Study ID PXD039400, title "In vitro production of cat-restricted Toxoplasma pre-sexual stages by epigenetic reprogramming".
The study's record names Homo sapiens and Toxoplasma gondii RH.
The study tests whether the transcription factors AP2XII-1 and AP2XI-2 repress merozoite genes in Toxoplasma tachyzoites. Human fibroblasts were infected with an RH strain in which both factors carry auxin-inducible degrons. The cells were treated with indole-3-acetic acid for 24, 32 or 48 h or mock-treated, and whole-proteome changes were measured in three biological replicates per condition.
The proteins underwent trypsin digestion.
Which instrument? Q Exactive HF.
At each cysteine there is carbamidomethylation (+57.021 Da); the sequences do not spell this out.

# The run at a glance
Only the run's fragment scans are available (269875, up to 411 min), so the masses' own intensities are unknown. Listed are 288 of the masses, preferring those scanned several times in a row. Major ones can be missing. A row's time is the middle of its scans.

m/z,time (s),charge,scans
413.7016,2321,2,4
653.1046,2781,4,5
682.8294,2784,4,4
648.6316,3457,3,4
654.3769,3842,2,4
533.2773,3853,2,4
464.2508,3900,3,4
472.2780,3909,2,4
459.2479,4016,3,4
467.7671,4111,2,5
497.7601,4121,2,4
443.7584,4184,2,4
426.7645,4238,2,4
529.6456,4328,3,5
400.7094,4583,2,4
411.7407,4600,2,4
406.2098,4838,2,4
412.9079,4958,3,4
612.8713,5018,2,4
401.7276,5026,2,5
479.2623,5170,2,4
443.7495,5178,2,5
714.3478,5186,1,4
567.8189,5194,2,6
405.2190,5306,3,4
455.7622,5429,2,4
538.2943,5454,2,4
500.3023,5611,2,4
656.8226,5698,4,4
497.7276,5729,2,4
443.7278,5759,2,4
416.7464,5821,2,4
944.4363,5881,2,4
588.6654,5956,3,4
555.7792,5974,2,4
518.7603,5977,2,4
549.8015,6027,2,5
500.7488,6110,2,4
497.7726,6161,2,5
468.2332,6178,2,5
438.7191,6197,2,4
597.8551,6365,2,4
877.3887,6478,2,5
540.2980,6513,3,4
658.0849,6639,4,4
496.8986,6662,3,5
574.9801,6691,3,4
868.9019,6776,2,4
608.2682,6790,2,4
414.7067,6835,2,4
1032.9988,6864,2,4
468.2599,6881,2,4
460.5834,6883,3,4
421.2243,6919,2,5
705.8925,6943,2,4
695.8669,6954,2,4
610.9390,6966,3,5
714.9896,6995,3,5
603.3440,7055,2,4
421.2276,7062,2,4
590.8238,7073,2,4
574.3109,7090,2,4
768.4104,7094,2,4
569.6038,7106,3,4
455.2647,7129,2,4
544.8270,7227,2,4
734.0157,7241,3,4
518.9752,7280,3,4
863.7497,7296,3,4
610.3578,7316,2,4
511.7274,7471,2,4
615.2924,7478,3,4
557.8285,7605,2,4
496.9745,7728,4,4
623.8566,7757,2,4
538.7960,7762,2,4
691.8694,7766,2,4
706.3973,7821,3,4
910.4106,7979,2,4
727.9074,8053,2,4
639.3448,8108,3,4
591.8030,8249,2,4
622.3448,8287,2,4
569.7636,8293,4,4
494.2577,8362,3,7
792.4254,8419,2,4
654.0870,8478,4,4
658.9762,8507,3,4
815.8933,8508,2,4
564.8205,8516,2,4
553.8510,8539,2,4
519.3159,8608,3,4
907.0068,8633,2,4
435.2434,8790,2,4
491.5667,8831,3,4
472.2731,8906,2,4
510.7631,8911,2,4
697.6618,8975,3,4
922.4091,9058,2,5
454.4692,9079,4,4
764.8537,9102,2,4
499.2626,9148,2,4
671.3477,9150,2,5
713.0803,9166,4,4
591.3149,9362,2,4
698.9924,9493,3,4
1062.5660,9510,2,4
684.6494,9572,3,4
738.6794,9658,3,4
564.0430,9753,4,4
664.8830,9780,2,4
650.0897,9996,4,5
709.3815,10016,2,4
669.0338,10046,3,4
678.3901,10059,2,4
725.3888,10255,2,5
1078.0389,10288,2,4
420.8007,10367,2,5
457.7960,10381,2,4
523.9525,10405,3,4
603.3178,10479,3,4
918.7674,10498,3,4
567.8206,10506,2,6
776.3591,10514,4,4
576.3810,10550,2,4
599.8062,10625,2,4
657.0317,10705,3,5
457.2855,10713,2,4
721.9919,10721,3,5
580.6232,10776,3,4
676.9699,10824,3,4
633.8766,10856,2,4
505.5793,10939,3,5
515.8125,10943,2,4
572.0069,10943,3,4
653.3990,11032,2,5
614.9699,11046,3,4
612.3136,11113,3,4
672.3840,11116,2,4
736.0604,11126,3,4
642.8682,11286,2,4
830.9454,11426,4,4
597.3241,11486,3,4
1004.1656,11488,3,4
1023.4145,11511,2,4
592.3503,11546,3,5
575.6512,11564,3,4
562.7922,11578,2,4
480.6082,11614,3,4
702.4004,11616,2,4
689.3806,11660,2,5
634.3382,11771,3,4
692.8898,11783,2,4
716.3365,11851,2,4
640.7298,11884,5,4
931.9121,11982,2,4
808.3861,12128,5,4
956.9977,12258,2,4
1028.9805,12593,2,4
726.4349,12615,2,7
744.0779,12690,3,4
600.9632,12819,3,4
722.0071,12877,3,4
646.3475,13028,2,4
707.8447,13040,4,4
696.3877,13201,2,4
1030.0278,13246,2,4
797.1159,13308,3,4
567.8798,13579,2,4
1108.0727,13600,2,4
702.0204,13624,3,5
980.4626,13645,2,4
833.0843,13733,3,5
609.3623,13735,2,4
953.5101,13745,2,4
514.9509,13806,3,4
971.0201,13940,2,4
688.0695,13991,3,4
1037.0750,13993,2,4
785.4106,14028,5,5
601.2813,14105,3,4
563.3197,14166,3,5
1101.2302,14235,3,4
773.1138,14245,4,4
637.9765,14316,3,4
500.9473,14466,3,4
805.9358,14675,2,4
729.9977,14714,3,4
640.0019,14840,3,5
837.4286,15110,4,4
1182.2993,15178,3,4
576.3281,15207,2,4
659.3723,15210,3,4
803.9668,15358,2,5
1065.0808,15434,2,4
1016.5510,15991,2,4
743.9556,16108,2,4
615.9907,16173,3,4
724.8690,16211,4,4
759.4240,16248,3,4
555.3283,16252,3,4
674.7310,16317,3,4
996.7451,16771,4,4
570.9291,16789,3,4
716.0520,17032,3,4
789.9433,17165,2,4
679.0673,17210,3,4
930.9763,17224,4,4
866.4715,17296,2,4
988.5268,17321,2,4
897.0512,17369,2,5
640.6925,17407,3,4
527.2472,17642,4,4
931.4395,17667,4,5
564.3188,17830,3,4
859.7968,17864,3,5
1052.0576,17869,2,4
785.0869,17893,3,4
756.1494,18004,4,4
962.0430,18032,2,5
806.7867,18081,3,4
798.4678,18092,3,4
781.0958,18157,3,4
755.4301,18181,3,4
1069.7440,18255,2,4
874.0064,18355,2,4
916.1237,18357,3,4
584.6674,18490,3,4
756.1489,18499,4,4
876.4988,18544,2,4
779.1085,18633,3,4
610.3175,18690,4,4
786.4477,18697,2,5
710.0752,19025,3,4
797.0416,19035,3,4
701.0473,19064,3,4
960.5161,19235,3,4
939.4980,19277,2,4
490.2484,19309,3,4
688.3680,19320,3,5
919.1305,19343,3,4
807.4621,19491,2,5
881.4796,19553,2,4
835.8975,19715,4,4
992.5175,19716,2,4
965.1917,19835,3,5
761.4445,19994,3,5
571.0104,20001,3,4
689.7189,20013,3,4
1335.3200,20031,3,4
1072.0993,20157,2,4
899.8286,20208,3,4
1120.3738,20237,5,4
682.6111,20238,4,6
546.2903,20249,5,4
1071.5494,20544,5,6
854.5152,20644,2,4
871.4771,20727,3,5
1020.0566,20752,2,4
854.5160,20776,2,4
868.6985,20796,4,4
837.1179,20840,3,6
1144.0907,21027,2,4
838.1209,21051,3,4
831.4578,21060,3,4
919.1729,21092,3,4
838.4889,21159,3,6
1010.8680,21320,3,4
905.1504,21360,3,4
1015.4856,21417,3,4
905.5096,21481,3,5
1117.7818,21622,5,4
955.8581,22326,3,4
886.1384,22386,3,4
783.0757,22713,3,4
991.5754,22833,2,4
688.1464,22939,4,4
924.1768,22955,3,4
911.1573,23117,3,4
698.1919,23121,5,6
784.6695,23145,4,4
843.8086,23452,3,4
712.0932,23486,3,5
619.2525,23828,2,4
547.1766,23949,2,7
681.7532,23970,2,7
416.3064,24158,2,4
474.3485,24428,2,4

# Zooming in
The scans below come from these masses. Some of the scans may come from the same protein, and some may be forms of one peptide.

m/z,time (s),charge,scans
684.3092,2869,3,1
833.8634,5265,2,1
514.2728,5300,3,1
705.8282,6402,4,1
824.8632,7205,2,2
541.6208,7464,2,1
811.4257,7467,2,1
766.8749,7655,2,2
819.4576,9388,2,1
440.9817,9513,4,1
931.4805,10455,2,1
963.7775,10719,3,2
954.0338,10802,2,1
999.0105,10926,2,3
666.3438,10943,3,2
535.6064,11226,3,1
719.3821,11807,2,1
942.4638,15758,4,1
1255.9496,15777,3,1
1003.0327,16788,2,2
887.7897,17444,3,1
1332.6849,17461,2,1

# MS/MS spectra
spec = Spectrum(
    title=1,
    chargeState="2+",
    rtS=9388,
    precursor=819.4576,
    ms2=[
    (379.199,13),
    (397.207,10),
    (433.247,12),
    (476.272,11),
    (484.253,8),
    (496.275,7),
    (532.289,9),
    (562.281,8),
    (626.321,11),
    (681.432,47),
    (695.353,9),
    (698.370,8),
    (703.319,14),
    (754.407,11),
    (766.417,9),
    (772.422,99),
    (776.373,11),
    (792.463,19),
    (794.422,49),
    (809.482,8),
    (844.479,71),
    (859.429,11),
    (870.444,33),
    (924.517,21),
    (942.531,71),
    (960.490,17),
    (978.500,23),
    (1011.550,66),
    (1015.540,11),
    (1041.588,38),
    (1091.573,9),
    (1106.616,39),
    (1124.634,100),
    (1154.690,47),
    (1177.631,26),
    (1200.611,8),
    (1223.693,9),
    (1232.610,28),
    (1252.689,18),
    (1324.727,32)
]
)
Assigned peaks: 476.27 y4; 532.29 b5; 695.35 b6; 794.42 b7; 844.48 y8; 960.49 b9-H2O; 978.50 b9; 1091.57 b10; 1106.62 y10; 1177.63 y11; 1324.73 y12
ID: KGQFAYVPSLASLEK - 0.90
From: Proteasome/cyclosome repeat-containing protein (TGRH88_067980, A0A7J6K2D5, Toxoplasma gondii)
Probably mixed in: ELATVLSDQPGLLGPK (2+, m/z 819.46): 681.43 y7; 924.52 y9; 1011.55 y10; 1124.63 y11; 1223.69 y12

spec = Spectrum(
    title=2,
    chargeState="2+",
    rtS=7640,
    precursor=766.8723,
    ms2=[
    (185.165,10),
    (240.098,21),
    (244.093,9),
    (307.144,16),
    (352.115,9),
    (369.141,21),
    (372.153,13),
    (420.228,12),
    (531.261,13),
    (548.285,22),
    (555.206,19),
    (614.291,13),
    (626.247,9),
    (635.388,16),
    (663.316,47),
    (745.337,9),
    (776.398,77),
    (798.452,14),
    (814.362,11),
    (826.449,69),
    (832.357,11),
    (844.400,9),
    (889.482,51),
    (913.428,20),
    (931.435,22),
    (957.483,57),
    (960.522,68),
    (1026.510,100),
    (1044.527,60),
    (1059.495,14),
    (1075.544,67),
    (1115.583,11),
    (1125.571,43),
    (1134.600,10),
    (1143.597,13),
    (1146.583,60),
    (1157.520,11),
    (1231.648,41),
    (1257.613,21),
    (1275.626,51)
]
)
Assigned peaks: 240.10 b2-H2O; 244.09 internal DQ; 307.14 y2; 369.14 b3-H2O; 420.23 y3; 531.26 y4-NH3; 548.29 y4; 555.21 b5-H2O; 626.25 b6-H2O; 663.32 y5; 776.40 y6; 889.48 y7; 960.52 y8; 1075.54 y9; 1146.58 y10; 1257.61 y11-H2O; 1275.63 y11
ID: EQEADALIDQLCK - 0.99
From: Proteasome/cyclosome repeat-containing protein (TGRH88_067980, A0A7J6K2D5, Toxoplasma gondii)

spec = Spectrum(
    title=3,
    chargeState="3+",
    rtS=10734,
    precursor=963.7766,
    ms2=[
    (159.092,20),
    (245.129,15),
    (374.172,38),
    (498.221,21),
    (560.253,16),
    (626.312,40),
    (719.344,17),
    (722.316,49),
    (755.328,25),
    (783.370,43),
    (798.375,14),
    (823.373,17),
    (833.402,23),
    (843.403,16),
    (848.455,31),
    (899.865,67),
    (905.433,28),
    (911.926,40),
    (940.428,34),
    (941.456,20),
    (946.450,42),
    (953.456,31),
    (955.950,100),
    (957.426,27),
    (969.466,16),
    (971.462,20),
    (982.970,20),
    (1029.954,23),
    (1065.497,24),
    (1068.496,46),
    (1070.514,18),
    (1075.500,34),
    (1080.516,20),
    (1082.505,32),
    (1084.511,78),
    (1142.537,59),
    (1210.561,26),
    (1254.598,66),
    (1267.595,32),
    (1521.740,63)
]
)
Assigned peaks: 159.09 immonium W; 374.17 internal EPF; 498.22 internal PAAEE; 560.25 internal PFEW; 719.34 internal PFTPFE; 722.32 y6; 755.33 b8; 823.37 y7; 911.93 b17²⁺; 1075.50 b20-H2O²⁺; 1084.51 b20²⁺; 1210.56 b12
ID: GEAPAAEEKPTEEKEPEPFTPFEWSG - 0.60
From: Proteasome/cyclosome repeat-containing protein (TGRH88_067980, A0A7J6K2D5, Toxoplasma gondii), if the peptide is right

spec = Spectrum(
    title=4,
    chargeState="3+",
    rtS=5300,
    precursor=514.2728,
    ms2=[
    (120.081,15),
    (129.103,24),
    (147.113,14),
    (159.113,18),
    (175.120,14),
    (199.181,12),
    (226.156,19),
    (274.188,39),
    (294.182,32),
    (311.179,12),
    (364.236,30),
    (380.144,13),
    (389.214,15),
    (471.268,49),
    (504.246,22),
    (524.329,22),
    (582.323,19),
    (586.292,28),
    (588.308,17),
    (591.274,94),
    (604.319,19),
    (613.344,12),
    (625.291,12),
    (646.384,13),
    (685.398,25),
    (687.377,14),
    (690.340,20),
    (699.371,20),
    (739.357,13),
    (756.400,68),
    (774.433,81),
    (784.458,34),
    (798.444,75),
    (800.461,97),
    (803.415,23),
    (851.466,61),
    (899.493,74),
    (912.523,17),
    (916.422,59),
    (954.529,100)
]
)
Assigned peaks: 175.12 y1; 199.18 a2; 274.19 y2; 364.24 b3; 389.21 y3; 504.25 y4; 591.27 y5; 690.34 y6; 851.47 b8
ID: LLHVSVSDVSDDVR - 0.99
From: Proteasome/cyclosome repeat-containing protein (TGRH88_067980, A0A7J6K2D5, Toxoplasma gondii)

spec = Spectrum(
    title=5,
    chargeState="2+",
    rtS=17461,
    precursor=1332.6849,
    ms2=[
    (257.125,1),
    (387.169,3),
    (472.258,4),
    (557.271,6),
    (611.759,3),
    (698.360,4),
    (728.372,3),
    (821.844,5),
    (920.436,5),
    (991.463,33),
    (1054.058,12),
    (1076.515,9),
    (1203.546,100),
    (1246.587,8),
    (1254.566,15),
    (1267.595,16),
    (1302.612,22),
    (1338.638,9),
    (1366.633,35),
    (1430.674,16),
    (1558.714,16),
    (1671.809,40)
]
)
Assigned peaks: 257.13 b3; 387.17 b4-NH3; 557.27 b6-NH3; 991.46 y10; 1203.55 y12; 1302.61 y13; 1430.67 y14; 1671.81 y16
ID: QGAFIGLGFVLQQVPDAACSEAGAVR isolated at M+3 - 0.90
From: Proteasome/cyclosome repeat-containing protein (TGRH88_067980, A0A7J6K2D5, Toxoplasma gondii)

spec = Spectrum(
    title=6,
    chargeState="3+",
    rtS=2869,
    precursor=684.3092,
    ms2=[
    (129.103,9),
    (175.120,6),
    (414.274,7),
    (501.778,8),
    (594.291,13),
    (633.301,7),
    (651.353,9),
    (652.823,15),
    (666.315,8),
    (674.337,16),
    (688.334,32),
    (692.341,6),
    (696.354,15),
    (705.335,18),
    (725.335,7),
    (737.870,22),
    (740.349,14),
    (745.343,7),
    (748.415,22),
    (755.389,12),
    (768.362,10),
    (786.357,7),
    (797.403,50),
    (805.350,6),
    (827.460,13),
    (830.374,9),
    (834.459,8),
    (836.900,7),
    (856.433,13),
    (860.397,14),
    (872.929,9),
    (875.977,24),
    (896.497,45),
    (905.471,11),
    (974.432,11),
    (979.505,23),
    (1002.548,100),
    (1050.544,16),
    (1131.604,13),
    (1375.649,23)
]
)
Assigned peaks: 129.10 y1-H2O; 501.78 y9²⁺; 688.33 y12²⁺; 737.87 y13²⁺; 834.46 y7; 1002.55 y9
ID: NEAM(+15.99)DVDEEPAKETEVTK - 0.90
From: Proteasome/cyclosome repeat-containing protein (TGRH88_067980, A0A7J6K2D5, Toxoplasma gondii)

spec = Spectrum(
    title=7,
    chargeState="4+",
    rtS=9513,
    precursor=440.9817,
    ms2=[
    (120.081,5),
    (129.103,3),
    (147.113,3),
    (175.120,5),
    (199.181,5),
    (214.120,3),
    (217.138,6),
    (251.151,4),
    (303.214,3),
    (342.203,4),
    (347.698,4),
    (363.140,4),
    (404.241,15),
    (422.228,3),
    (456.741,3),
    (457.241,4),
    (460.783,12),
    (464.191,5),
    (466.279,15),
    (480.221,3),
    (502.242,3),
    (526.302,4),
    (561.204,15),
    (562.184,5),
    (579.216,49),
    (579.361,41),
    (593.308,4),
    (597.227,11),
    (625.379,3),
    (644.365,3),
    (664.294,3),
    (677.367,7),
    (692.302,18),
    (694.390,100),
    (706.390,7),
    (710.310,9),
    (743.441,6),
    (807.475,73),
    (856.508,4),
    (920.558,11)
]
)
Assigned peaks: 175.12 y1; 303.21 y2; 342.20 internal LLD; 347.70 y5²⁺; 363.14 b3-H2O; 404.24 y6²⁺; 460.78 y7²⁺; 464.19 b4-H2O; 466.28 y3; 526.30 y8²⁺; 579.22 b5-H2O; 579.36 y4; 597.23 b5; 677.37 y5-NH3; 692.30 b6-H2O; 694.39 y5; 710.31 b6; 807.48 y6; 920.56 y7
ID: ENHTDLMLLDLYKR - 0.99
From: Proteasome/cyclosome repeat-containing protein (TGRH88_067980, A0A7J6K2D5, Toxoplasma gondii)

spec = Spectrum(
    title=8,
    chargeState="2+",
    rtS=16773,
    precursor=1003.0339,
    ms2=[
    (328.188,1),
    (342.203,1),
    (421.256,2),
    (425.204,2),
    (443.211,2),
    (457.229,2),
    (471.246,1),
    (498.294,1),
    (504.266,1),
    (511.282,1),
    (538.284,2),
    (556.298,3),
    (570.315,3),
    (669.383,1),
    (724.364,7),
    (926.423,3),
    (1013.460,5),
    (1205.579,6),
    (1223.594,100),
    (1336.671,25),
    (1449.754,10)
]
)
Assigned peaks: 328.19 b3; 342.20 internal DLL; 421.26 y3; 425.20 b4-H2O; 443.21 b4; 538.28 b5-H2O; 556.30 b5; 669.38 b6; 724.36 y6; 926.42 y8; 1013.46 y9; 1205.58 y11-H2O; 1223.59 y11; 1336.67 y12; 1449.75 y13
ID: EVVDLLLPLSSDSTDFVR - 0.99
From: Proteasome/cyclosome repeat-containing protein (TGRH88_067980, A0A7J6K2D5, Toxoplasma gondii)

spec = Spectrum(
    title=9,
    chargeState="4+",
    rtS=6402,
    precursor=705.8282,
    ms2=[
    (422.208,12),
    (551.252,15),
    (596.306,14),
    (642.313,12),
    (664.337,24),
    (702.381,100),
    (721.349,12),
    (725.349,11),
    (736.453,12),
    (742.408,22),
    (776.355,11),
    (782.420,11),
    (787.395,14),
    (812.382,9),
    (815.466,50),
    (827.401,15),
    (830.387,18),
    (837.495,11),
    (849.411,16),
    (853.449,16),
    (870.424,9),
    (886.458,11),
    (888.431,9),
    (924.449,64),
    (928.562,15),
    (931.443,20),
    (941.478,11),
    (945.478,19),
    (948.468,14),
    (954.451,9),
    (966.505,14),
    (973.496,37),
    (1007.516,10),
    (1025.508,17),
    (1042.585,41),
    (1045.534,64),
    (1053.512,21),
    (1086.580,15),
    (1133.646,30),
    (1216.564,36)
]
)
Assigned peaks: 422.21 y4; 551.25 y5; 642.31 b6; 664.34 y6; 725.35 b7-H2O; 812.38 b8-H2O; 827.40 y7; 830.39 b8; 924.45 y8; 931.44 y16²⁺; 1216.56 y10
ID: GEKPTETSESSDVEKYEPYLEGMSK - 0.90
From: Proteasome/cyclosome repeat-containing protein (TGRH88_067980, A0A7J6K2D5, Toxoplasma gondii)

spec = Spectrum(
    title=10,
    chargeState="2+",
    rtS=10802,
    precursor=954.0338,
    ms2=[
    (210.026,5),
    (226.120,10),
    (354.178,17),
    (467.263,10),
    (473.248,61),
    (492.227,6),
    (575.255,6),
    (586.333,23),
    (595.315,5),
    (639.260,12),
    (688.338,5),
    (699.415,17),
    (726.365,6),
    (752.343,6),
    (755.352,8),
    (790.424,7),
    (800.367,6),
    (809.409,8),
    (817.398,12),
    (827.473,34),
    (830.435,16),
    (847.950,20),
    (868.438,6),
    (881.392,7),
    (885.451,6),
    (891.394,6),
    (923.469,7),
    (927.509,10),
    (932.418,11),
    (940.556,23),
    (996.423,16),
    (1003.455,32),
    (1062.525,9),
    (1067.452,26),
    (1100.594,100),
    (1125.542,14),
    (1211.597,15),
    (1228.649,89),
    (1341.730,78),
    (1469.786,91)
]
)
Assigned peaks: 226.12 internal PQ; 354.18 internal PQQ; 467.26 internal LPQQ; 473.25 y4; 586.33 y5; 595.32 internal PQQLQ; 699.42 y6; 755.35 internal PQQLQC; 790.42 y13-H2O²⁺; 827.47 y7; 847.95 y14²⁺; 940.56 y8; 1100.59 y9; 1228.65 y10; 1341.73 y11; 1469.79 y12
ID: VLPQQLQCIQLLPNSR - 0.99
From: Proteasome/cyclosome repeat-containing protein (TGRH88_067980, A0A7J6K2D5, Toxoplasma gondii)

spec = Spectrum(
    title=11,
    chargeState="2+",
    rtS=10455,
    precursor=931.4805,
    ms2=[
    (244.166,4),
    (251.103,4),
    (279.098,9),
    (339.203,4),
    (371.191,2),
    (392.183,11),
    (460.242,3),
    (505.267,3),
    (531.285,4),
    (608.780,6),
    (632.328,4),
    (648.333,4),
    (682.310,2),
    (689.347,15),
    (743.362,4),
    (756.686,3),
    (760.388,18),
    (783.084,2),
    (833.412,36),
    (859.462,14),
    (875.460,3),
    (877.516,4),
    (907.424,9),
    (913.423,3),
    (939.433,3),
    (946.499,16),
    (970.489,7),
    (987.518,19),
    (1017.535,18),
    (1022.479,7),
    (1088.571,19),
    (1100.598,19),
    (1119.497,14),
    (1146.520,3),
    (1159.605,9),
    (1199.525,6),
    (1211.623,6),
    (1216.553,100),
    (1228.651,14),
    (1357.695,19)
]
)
Assigned peaks: 244.17 y2; 251.10 a2; 279.10 b2; 371.19 internal LEQ; 392.18 b3; 460.24 y4; 505.27 b4; 531.29 y5; 632.33 y6; 689.35 y7; 743.36 y8-NH3; 760.39 y8; 859.46 y9; 875.46 b7; 970.49 y10-NH3; 987.52 y10; 1100.60 y11; 1211.62 y12-NH3; 1228.65 y12; 1357.70 y13
ID: DYLLEQLQVAGTASEPK - 0.99
From: Proteasome/cyclosome repeat-containing protein (TGRH88_067980, A0A7J6K2D5, Toxoplasma gondii)

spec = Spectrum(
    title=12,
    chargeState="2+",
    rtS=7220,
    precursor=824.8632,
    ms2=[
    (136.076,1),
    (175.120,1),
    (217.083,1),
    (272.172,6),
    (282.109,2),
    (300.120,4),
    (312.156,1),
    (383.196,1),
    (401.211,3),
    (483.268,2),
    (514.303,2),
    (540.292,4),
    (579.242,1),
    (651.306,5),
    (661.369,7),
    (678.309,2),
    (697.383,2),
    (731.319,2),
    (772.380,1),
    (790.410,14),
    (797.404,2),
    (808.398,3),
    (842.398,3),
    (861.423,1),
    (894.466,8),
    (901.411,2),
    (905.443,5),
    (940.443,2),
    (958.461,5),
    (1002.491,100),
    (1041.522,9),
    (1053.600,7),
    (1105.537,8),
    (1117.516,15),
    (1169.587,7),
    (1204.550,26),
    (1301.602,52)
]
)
Assigned peaks: 175.12 y1; 217.08 b2; 272.17 y2; 282.11 internal PSD-H2O; 300.12 internal PSD; 401.21 y3; 514.30 y4; 651.31 y11²⁺; 661.37 y5; 790.41 y6; 905.44 y7; 1002.49 y8; 1117.52 y9; 1204.55 y10; 1301.60 y11
ID: DTMPSDPDEFLEPR - 0.99
From: Proteasome/cyclosome repeat-containing protein (TGRH88_067980, A0A7J6K2D5, Toxoplasma gondii)

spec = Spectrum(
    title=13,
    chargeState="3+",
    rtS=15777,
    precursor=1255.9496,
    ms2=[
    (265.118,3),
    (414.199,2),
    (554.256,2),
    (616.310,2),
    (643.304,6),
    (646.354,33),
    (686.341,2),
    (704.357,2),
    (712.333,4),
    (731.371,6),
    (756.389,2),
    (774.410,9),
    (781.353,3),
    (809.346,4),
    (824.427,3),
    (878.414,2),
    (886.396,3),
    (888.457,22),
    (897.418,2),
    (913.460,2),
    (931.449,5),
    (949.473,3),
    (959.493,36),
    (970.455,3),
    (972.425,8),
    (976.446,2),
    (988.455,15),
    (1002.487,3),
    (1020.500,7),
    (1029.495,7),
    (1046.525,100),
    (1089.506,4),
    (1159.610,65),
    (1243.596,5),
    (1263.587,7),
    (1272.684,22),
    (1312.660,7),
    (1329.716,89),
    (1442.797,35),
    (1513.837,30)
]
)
Assigned peaks: 265.12 b2; 414.20 internal QPST; 646.35 y6; 704.36 b7; 774.41 y7; 888.46 y8; 931.45 b10-H2O; 949.47 b10; 959.49 y9; 1002.49 b11-H2O; 1020.50 b11; 1029.50 y10-NH3; 1046.53 y10; 1159.61 y11; 1263.59 b14-H2O; 1272.68 y12; 1329.72 y13; 1442.80 y14; 1513.84 y15
ID: TYLPASASSAASSSPYSEGGAFYALGLISANQPSTSVR - 0.90
From: Proteasome/cyclosome repeat-containing protein (TGRH88_067980, A0A7J6K2D5, Toxoplasma gondii)

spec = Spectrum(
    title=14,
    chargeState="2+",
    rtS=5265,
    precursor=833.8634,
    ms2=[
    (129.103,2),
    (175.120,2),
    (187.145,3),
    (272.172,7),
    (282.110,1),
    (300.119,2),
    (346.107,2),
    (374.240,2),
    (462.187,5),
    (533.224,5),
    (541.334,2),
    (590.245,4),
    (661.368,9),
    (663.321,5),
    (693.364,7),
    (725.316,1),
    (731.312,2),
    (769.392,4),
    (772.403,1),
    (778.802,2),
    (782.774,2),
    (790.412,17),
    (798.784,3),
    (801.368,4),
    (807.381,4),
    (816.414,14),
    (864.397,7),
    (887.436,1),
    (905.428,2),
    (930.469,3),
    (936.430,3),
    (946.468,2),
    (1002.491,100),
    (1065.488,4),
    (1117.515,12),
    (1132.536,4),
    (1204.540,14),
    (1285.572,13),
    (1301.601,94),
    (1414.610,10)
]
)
Assigned peaks: 175.12 y1; 272.17 y2; 300.12 b3-CH4SO; 346.11 b3-H2O; 661.37 y5; 772.40 y6-H2O; 790.41 y6; 887.44 y7-H2O; 905.43 y7; 1002.49 y8; 1117.52 y9; 1204.54 y10; 1301.60 y11
ID: DTM(+15.99)PSDPDEFLEPR isolated at M+2 - 0.99
From: Proteasome/cyclosome repeat-containing protein (TGRH88_067980, A0A7J6K2D5, Toxoplasma gondii)

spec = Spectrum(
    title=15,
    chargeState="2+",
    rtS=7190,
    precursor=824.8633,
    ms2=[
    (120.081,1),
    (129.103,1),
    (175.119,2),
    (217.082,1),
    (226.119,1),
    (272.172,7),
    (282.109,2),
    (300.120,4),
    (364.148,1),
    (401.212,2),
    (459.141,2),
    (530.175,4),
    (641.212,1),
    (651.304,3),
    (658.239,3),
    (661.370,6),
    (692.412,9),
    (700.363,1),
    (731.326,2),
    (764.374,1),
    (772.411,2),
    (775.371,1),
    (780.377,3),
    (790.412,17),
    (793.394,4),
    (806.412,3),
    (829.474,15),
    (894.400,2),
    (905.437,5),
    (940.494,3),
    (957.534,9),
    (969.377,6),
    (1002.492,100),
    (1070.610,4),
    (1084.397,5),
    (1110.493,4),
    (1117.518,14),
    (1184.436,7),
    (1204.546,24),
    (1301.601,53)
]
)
The same precursor as scan 12. The peaks in common include that scan's y5, y6, y7, y8, y9, y10, y11 and y11²⁺.
Assigned peaks: 120.08 immonium F; 175.12 y1; 217.08 b2; 272.17 y2; 282.11 internal PSD-H2O; 300.12 internal PSD; 401.21 y3; 651.30 y11²⁺; 661.37 y5; 731.33 internal PDEFLE; 790.41 y6; 905.44 y7; 1002.49 y8; 1117.52 y9; 1204.55 y10; 1301.60 y11
ID: DTMPSDPDEFLEPR - 0.99
From: Proteasome/cyclosome repeat-containing protein (TGRH88_067980, A0A7J6K2D5, Toxoplasma gondii)
Probably mixed in: GEMM(+15.99)DLQHGSLFLR (2+, m/z 825.39): 692.41 y6; 829.47 y7; 957.53 y8; 1070.61 y9

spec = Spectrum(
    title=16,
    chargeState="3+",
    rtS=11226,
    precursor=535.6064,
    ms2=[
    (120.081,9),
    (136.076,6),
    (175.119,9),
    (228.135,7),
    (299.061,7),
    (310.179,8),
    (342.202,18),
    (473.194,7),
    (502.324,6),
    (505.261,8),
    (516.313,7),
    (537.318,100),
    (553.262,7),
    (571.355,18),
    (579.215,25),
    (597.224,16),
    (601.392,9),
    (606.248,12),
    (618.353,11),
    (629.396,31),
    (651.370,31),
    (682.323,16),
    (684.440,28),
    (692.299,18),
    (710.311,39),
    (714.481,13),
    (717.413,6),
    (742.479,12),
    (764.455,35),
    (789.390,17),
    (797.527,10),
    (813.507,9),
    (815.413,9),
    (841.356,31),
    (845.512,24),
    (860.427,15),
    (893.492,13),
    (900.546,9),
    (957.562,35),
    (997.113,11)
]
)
Against scan 7, the neutral mass is about 156.10 Da lighter. Recurring here: scan 7's b5 and b6. Moved by the same mass: scan 7's y3 to 310.18 (y2 here), y6 to 651.37 (y5 here), y7 to 764.46 (y6 here).
Assigned peaks: 136.08 immonium Y; 310.18 y2; 342.20 internal LLD; 579.22 b5-H2O; 597.22 b5; 651.37 y5; 692.30 b6-H2O; 710.31 b6; 764.46 y6; 841.36 b7
ID: ENHTDLMLLDLYK - 0.90
From: Proteasome/cyclosome repeat-containing protein (TGRH88_067980, A0A7J6K2D5, Toxoplasma gondii)

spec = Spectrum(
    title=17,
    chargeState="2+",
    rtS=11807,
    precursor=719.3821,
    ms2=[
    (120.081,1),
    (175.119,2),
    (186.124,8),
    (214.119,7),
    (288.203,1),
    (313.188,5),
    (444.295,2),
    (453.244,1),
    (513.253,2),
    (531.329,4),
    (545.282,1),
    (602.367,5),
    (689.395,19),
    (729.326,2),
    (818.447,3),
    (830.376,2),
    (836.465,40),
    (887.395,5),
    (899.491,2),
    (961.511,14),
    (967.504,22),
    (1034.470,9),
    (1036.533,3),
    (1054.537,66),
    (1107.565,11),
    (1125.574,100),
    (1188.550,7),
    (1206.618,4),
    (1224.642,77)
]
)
Assigned peaks: 120.08 immonium F; 175.12 y1; 186.12 a2; 214.12 b2; 288.20 y2; 313.19 b3; 444.30 y4; 453.24 b5-H2O; 531.33 y5; 602.37 y6; 689.40 y7; 818.45 y8-H2O; 836.47 y8; 967.50 y9; 1034.47 b11-NH3; 1036.53 y10-H2O; 1054.54 y10; 1107.57 y11-H2O; 1125.57 y11; 1224.64 y12
ID: NVVASMFSASGVLR - 0.99
From: Proteasome/cyclosome repeat-containing protein (TGRH88_067980, A0A7J6K2D5, Toxoplasma gondii)

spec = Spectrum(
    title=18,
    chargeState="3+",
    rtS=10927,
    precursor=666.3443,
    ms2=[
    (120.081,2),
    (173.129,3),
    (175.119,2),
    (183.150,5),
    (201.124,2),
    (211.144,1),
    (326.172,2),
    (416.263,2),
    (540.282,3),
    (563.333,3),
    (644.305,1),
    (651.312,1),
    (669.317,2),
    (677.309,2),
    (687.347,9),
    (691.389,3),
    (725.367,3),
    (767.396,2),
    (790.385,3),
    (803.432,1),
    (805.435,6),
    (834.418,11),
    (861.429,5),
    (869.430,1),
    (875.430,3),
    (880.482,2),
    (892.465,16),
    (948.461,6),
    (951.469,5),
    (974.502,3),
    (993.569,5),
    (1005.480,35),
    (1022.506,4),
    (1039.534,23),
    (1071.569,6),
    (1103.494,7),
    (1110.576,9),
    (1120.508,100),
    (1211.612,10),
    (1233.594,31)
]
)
Assigned peaks: 120.08 immonium F; 173.13 a2; 175.12 y1; 201.12 b2; 416.26 y3; 563.33 y4; 691.39 y5; 790.39 y14-NH3²⁺; 805.44 y6; 892.47 y7; 1022.51 y8-NH3; 1039.53 y8; 1110.58 y9; 1211.61 y10
ID: SILSGEAQTAFSNQFLQR - 0.99
From: Proteasome/cyclosome repeat-containing protein (TGRH88_067980, A0A7J6K2D5, Toxoplasma gondii)

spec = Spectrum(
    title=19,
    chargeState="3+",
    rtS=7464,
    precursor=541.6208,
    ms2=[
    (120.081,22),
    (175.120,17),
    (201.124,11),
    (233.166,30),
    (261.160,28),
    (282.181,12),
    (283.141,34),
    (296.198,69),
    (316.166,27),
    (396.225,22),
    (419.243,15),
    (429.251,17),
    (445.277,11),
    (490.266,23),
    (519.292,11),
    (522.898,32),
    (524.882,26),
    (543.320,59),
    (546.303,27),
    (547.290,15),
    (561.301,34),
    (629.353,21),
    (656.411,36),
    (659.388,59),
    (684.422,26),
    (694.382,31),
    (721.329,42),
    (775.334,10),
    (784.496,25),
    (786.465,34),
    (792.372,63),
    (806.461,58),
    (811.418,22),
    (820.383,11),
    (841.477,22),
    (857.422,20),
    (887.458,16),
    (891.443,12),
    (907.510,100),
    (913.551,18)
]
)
Assigned peaks: 490.27 y5; 519.29 a6; 547.29 b6; 561.30 y6; 721.33 y7; 775.33 y8-NH3; 792.37 y8; 891.44 y9
ID: YGAALALAVACAGTGQK isolated at M+1 - 0.90
From: Proteasome/cyclosome repeat-containing protein (TGRH88_067980, A0A7J6K2D5, Toxoplasma gondii)

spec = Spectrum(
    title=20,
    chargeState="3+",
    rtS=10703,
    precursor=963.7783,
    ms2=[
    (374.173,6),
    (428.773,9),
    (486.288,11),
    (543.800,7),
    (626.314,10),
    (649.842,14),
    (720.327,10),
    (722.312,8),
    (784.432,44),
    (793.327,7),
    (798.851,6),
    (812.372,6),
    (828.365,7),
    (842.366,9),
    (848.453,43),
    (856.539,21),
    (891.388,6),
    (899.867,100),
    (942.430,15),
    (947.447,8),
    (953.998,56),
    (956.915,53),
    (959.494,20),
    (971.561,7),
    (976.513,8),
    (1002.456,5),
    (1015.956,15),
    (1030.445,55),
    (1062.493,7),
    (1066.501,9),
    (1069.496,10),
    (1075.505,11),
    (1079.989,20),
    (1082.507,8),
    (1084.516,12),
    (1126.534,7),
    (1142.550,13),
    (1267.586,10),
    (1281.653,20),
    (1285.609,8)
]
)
Assigned peaks: 722.31 y6; 1075.51 b20-H2O²⁺; 1084.52 b20²⁺
ID: GEAPAAEEKPTEEKEPEPFTPFEWSG - 0.60
From: Proteasome/cyclosome repeat-containing protein (TGRH88_067980, A0A7J6K2D5, Toxoplasma gondii), if the peptide is right

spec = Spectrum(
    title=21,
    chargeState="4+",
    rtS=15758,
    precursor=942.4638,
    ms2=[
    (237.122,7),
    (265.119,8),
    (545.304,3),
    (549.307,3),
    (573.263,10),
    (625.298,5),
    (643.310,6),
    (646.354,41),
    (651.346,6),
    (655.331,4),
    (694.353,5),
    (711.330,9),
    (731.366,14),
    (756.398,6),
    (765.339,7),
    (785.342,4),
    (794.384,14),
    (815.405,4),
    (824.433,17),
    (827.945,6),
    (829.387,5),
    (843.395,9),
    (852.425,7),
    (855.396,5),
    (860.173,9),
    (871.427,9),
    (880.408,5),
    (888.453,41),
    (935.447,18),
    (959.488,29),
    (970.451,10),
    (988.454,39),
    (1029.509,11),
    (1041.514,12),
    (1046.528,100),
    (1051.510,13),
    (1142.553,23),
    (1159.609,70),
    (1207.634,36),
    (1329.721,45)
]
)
Assigned peaks: 237.12 a2; 265.12 b2; 549.31 y5; 646.35 y6; 756.40 y7-H2O; 871.43 y8-NH3; 888.45 y8; 959.49 y9; 1029.51 y10-NH3; 1046.53 y10; 1159.61 y11; 1329.72 y13
ID: TYLPASASSAASSSPYSEGGAFYALGLISANQPSTSVR isolated at M+1 - 0.60
From: Proteasome/cyclosome repeat-containing protein (TGRH88_067980, A0A7J6K2D5, Toxoplasma gondii), if the peptide is right

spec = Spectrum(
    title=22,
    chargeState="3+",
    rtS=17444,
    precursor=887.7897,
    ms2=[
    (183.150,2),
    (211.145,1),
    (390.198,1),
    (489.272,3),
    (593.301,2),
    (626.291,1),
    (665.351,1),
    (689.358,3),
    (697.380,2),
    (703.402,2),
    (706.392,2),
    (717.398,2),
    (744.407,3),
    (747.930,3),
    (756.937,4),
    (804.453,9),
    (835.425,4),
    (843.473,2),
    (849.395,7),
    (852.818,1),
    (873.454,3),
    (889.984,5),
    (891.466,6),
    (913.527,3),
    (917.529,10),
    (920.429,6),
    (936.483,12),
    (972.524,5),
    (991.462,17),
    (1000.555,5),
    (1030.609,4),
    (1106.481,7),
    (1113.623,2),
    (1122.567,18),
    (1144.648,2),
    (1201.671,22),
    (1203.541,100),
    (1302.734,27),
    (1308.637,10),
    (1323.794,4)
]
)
Assigned peaks: 689.36 y7; 744.41 b8; 849.40 y8; 873.45 b9-H2O; 891.47 b9; 920.43 y9; 972.52 b10-H2O; 991.46 y10; 1106.48 y11; 1203.54 y12
ID: QGAFIGLGFVLQQVPDAACSEAGAVR - 0.90
From: Proteasome/cyclosome repeat-containing protein (TGRH88_067980, A0A7J6K2D5, Toxoplasma gondii)
Probably mixed in: FDPLTGNLLTTLVENK (2+, m/z 887.99): 390.20 y3; 703.40 y6; 917.53 y8; 1030.61 y9; 1201.67 y11; 1302.73 y12

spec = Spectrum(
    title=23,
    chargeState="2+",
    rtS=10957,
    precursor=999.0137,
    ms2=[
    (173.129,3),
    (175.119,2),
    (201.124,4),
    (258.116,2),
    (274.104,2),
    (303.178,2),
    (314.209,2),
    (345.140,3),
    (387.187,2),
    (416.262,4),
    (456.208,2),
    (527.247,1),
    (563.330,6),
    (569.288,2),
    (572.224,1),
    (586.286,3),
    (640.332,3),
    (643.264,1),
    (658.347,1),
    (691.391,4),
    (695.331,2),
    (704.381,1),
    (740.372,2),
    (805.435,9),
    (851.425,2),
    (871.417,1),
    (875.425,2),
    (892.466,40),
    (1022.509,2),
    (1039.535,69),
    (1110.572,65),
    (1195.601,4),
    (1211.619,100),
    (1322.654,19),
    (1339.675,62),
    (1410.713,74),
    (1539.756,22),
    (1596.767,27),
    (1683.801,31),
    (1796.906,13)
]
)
The same neutral mass as scan 18, at another charge. The peaks in common include scan 18's y3, y4, y5, y6, y7, y8, y9 and y10.
Assigned peaks: 173.13 a2; 175.12 y1; 201.12 b2; 274.10 internal SGE; 303.18 y2; 314.21 b3; 345.14 internal SGEA; 387.19 internal LSGE; 416.26 y3; 563.33 y4; 569.29 b6-H2O; 640.33 b7-H2O; 658.35 b7; 691.39 y5; 805.44 y6; 892.47 y7; 1022.51 y8-NH3; 1039.54 y8; 1110.57 y9; 1211.62 y10; 1322.65 y11-NH3; 1339.68 y11; 1410.71 y12; 1539.76 y13; 1596.77 y14; 1683.80 y15; 1796.91 y16
ID: SILSGEAQTAFSNQFLQR - 0.99
From: Proteasome/cyclosome repeat-containing protein (TGRH88_067980, A0A7J6K2D5, Toxoplasma gondii)

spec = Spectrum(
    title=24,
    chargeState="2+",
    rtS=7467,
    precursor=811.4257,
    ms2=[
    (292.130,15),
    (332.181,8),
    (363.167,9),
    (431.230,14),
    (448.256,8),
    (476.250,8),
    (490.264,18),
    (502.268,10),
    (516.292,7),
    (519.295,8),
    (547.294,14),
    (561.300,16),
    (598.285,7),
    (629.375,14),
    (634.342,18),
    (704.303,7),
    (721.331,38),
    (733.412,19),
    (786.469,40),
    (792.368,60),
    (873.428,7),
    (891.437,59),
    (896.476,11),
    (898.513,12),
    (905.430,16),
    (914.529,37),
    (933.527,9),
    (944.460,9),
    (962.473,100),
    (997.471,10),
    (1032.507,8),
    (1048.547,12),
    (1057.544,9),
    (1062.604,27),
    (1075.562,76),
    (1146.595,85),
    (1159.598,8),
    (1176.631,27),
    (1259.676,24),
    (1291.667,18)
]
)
Assigned peaks: 292.13 b3; 363.17 b4; 448.26 a5; 476.25 b5; 490.26 y5; 519.30 a6; 547.29 b6; 561.30 y6; 704.30 y7-NH3; 721.33 y7; 792.37 y8; 873.43 y9-H2O; 891.44 y9; 944.46 y10-H2O; 962.47 y10; 1057.54 y11-H2O; 1075.56 y11; 1146.60 y12; 1259.68 y13
ID: YGAALALAVACAGTGQK - 0.99
From: Proteasome/cyclosome repeat-containing protein (TGRH88_067980, A0A7J6K2D5, Toxoplasma gondii)
Probably mixed in: FKAEYEQTAGQEDSLVSSLEAK (3+, m/z 810.73): 634.34 y6; 733.41 y7; 933.53 y9; 997.47 b8; 1048.55 y10

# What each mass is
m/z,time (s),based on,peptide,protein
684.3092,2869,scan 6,NEAM(+15.99)DVDEEPAKETEVTK,Proteasome/cyclosome repeat-containing protein (A0A7J6K2D5)
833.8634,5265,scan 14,DTM(+15.99)PSDPDEFLEPR isolated at M+2,Proteasome/cyclosome repeat-containing protein (A0A7J6K2D5)
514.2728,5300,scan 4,LLHVSVSDVSDDVR,Proteasome/cyclosome repeat-containing protein (A0A7J6K2D5)
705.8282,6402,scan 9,GEKPTETSESSDVEKYEPYLEGMSK,Proteasome/cyclosome repeat-containing protein (A0A7J6K2D5)
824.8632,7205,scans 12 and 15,DTMPSDPDEFLEPR,Proteasome/cyclosome repeat-containing protein (A0A7J6K2D5)
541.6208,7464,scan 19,YGAALALAVACAGTGQK isolated at M+1,Proteasome/cyclosome repeat-containing protein (A0A7J6K2D5)
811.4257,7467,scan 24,YGAALALAVACAGTGQK,Proteasome/cyclosome repeat-containing protein (A0A7J6K2D5)
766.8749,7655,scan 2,EQEADALIDQLCK,Proteasome/cyclosome repeat-containing protein (A0A7J6K2D5)
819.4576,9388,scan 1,KGQFAYVPSLASLEK,Proteasome/cyclosome repeat-containing protein (A0A7J6K2D5)
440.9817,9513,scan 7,ENHTDLMLLDLYKR,Proteasome/cyclosome repeat-containing protein (A0A7J6K2D5)
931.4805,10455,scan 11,DYLLEQLQVAGTASEPK,Proteasome/cyclosome repeat-containing protein (A0A7J6K2D5)
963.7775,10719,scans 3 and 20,GEAPAAEEKPTEEKEPEPFTPFEWSG (uncertain),"Proteasome/cyclosome repeat-containing protein (A0A7J6K2D5), if the peptide is right"
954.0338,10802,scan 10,VLPQQLQCIQLLPNSR,Proteasome/cyclosome repeat-containing protein (A0A7J6K2D5)
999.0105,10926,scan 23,SILSGEAQTAFSNQFLQR,Proteasome/cyclosome repeat-containing protein (A0A7J6K2D5)
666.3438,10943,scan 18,SILSGEAQTAFSNQFLQR,Proteasome/cyclosome repeat-containing protein (A0A7J6K2D5)
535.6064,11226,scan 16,ENHTDLMLLDLYK,Proteasome/cyclosome repeat-containing protein (A0A7J6K2D5)
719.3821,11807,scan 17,NVVASMFSASGVLR,Proteasome/cyclosome repeat-containing protein (A0A7J6K2D5)
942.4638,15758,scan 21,TYLPASASSAASSSPYSEGGAFYALGLISANQPSTSVR isolated at M+1 (uncertain),"Proteasome/cyclosome repeat-containing protein (A0A7J6K2D5), if the peptide is right"
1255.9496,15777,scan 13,TYLPASASSAASSSPYSEGGAFYALGLISANQPSTSVR,Proteasome/cyclosome repeat-containing protein (A0A7J6K2D5)
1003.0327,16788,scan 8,EVVDLLLPLSSDSTDFVR,Proteasome/cyclosome repeat-containing protein (A0A7J6K2D5)
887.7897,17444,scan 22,QGAFIGLGFVLQQVPDAACSEAGAVR,Proteasome/cyclosome repeat-containing protein (A0A7J6K2D5)
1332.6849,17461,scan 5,QGAFIGLGFVLQQVPDAACSEAGAVR isolated at M+3,Proteasome/cyclosome repeat-containing protein (A0A7J6K2D5)

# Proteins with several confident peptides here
- Scans 1, 2, 4, 5, 6, 7, 8, 9, 10, 11, 12, 13, 14, 15, 16, 17, 18, 19, 22, 23 and 24: 16 peptides of Proteasome/cyclosome repeat-containing protein (TGRH88_067980, A0A7J6K2D5, Toxoplasma gondii). These scans cover residues 423-454, 523-577, 665-677, 707-720, 755-815, 848-861, 924-948, 964-978, 1016-1033, 1085-1100 and 1117-1130 of its 1156 residues. Scans 3, 20 and 21 may belong here too.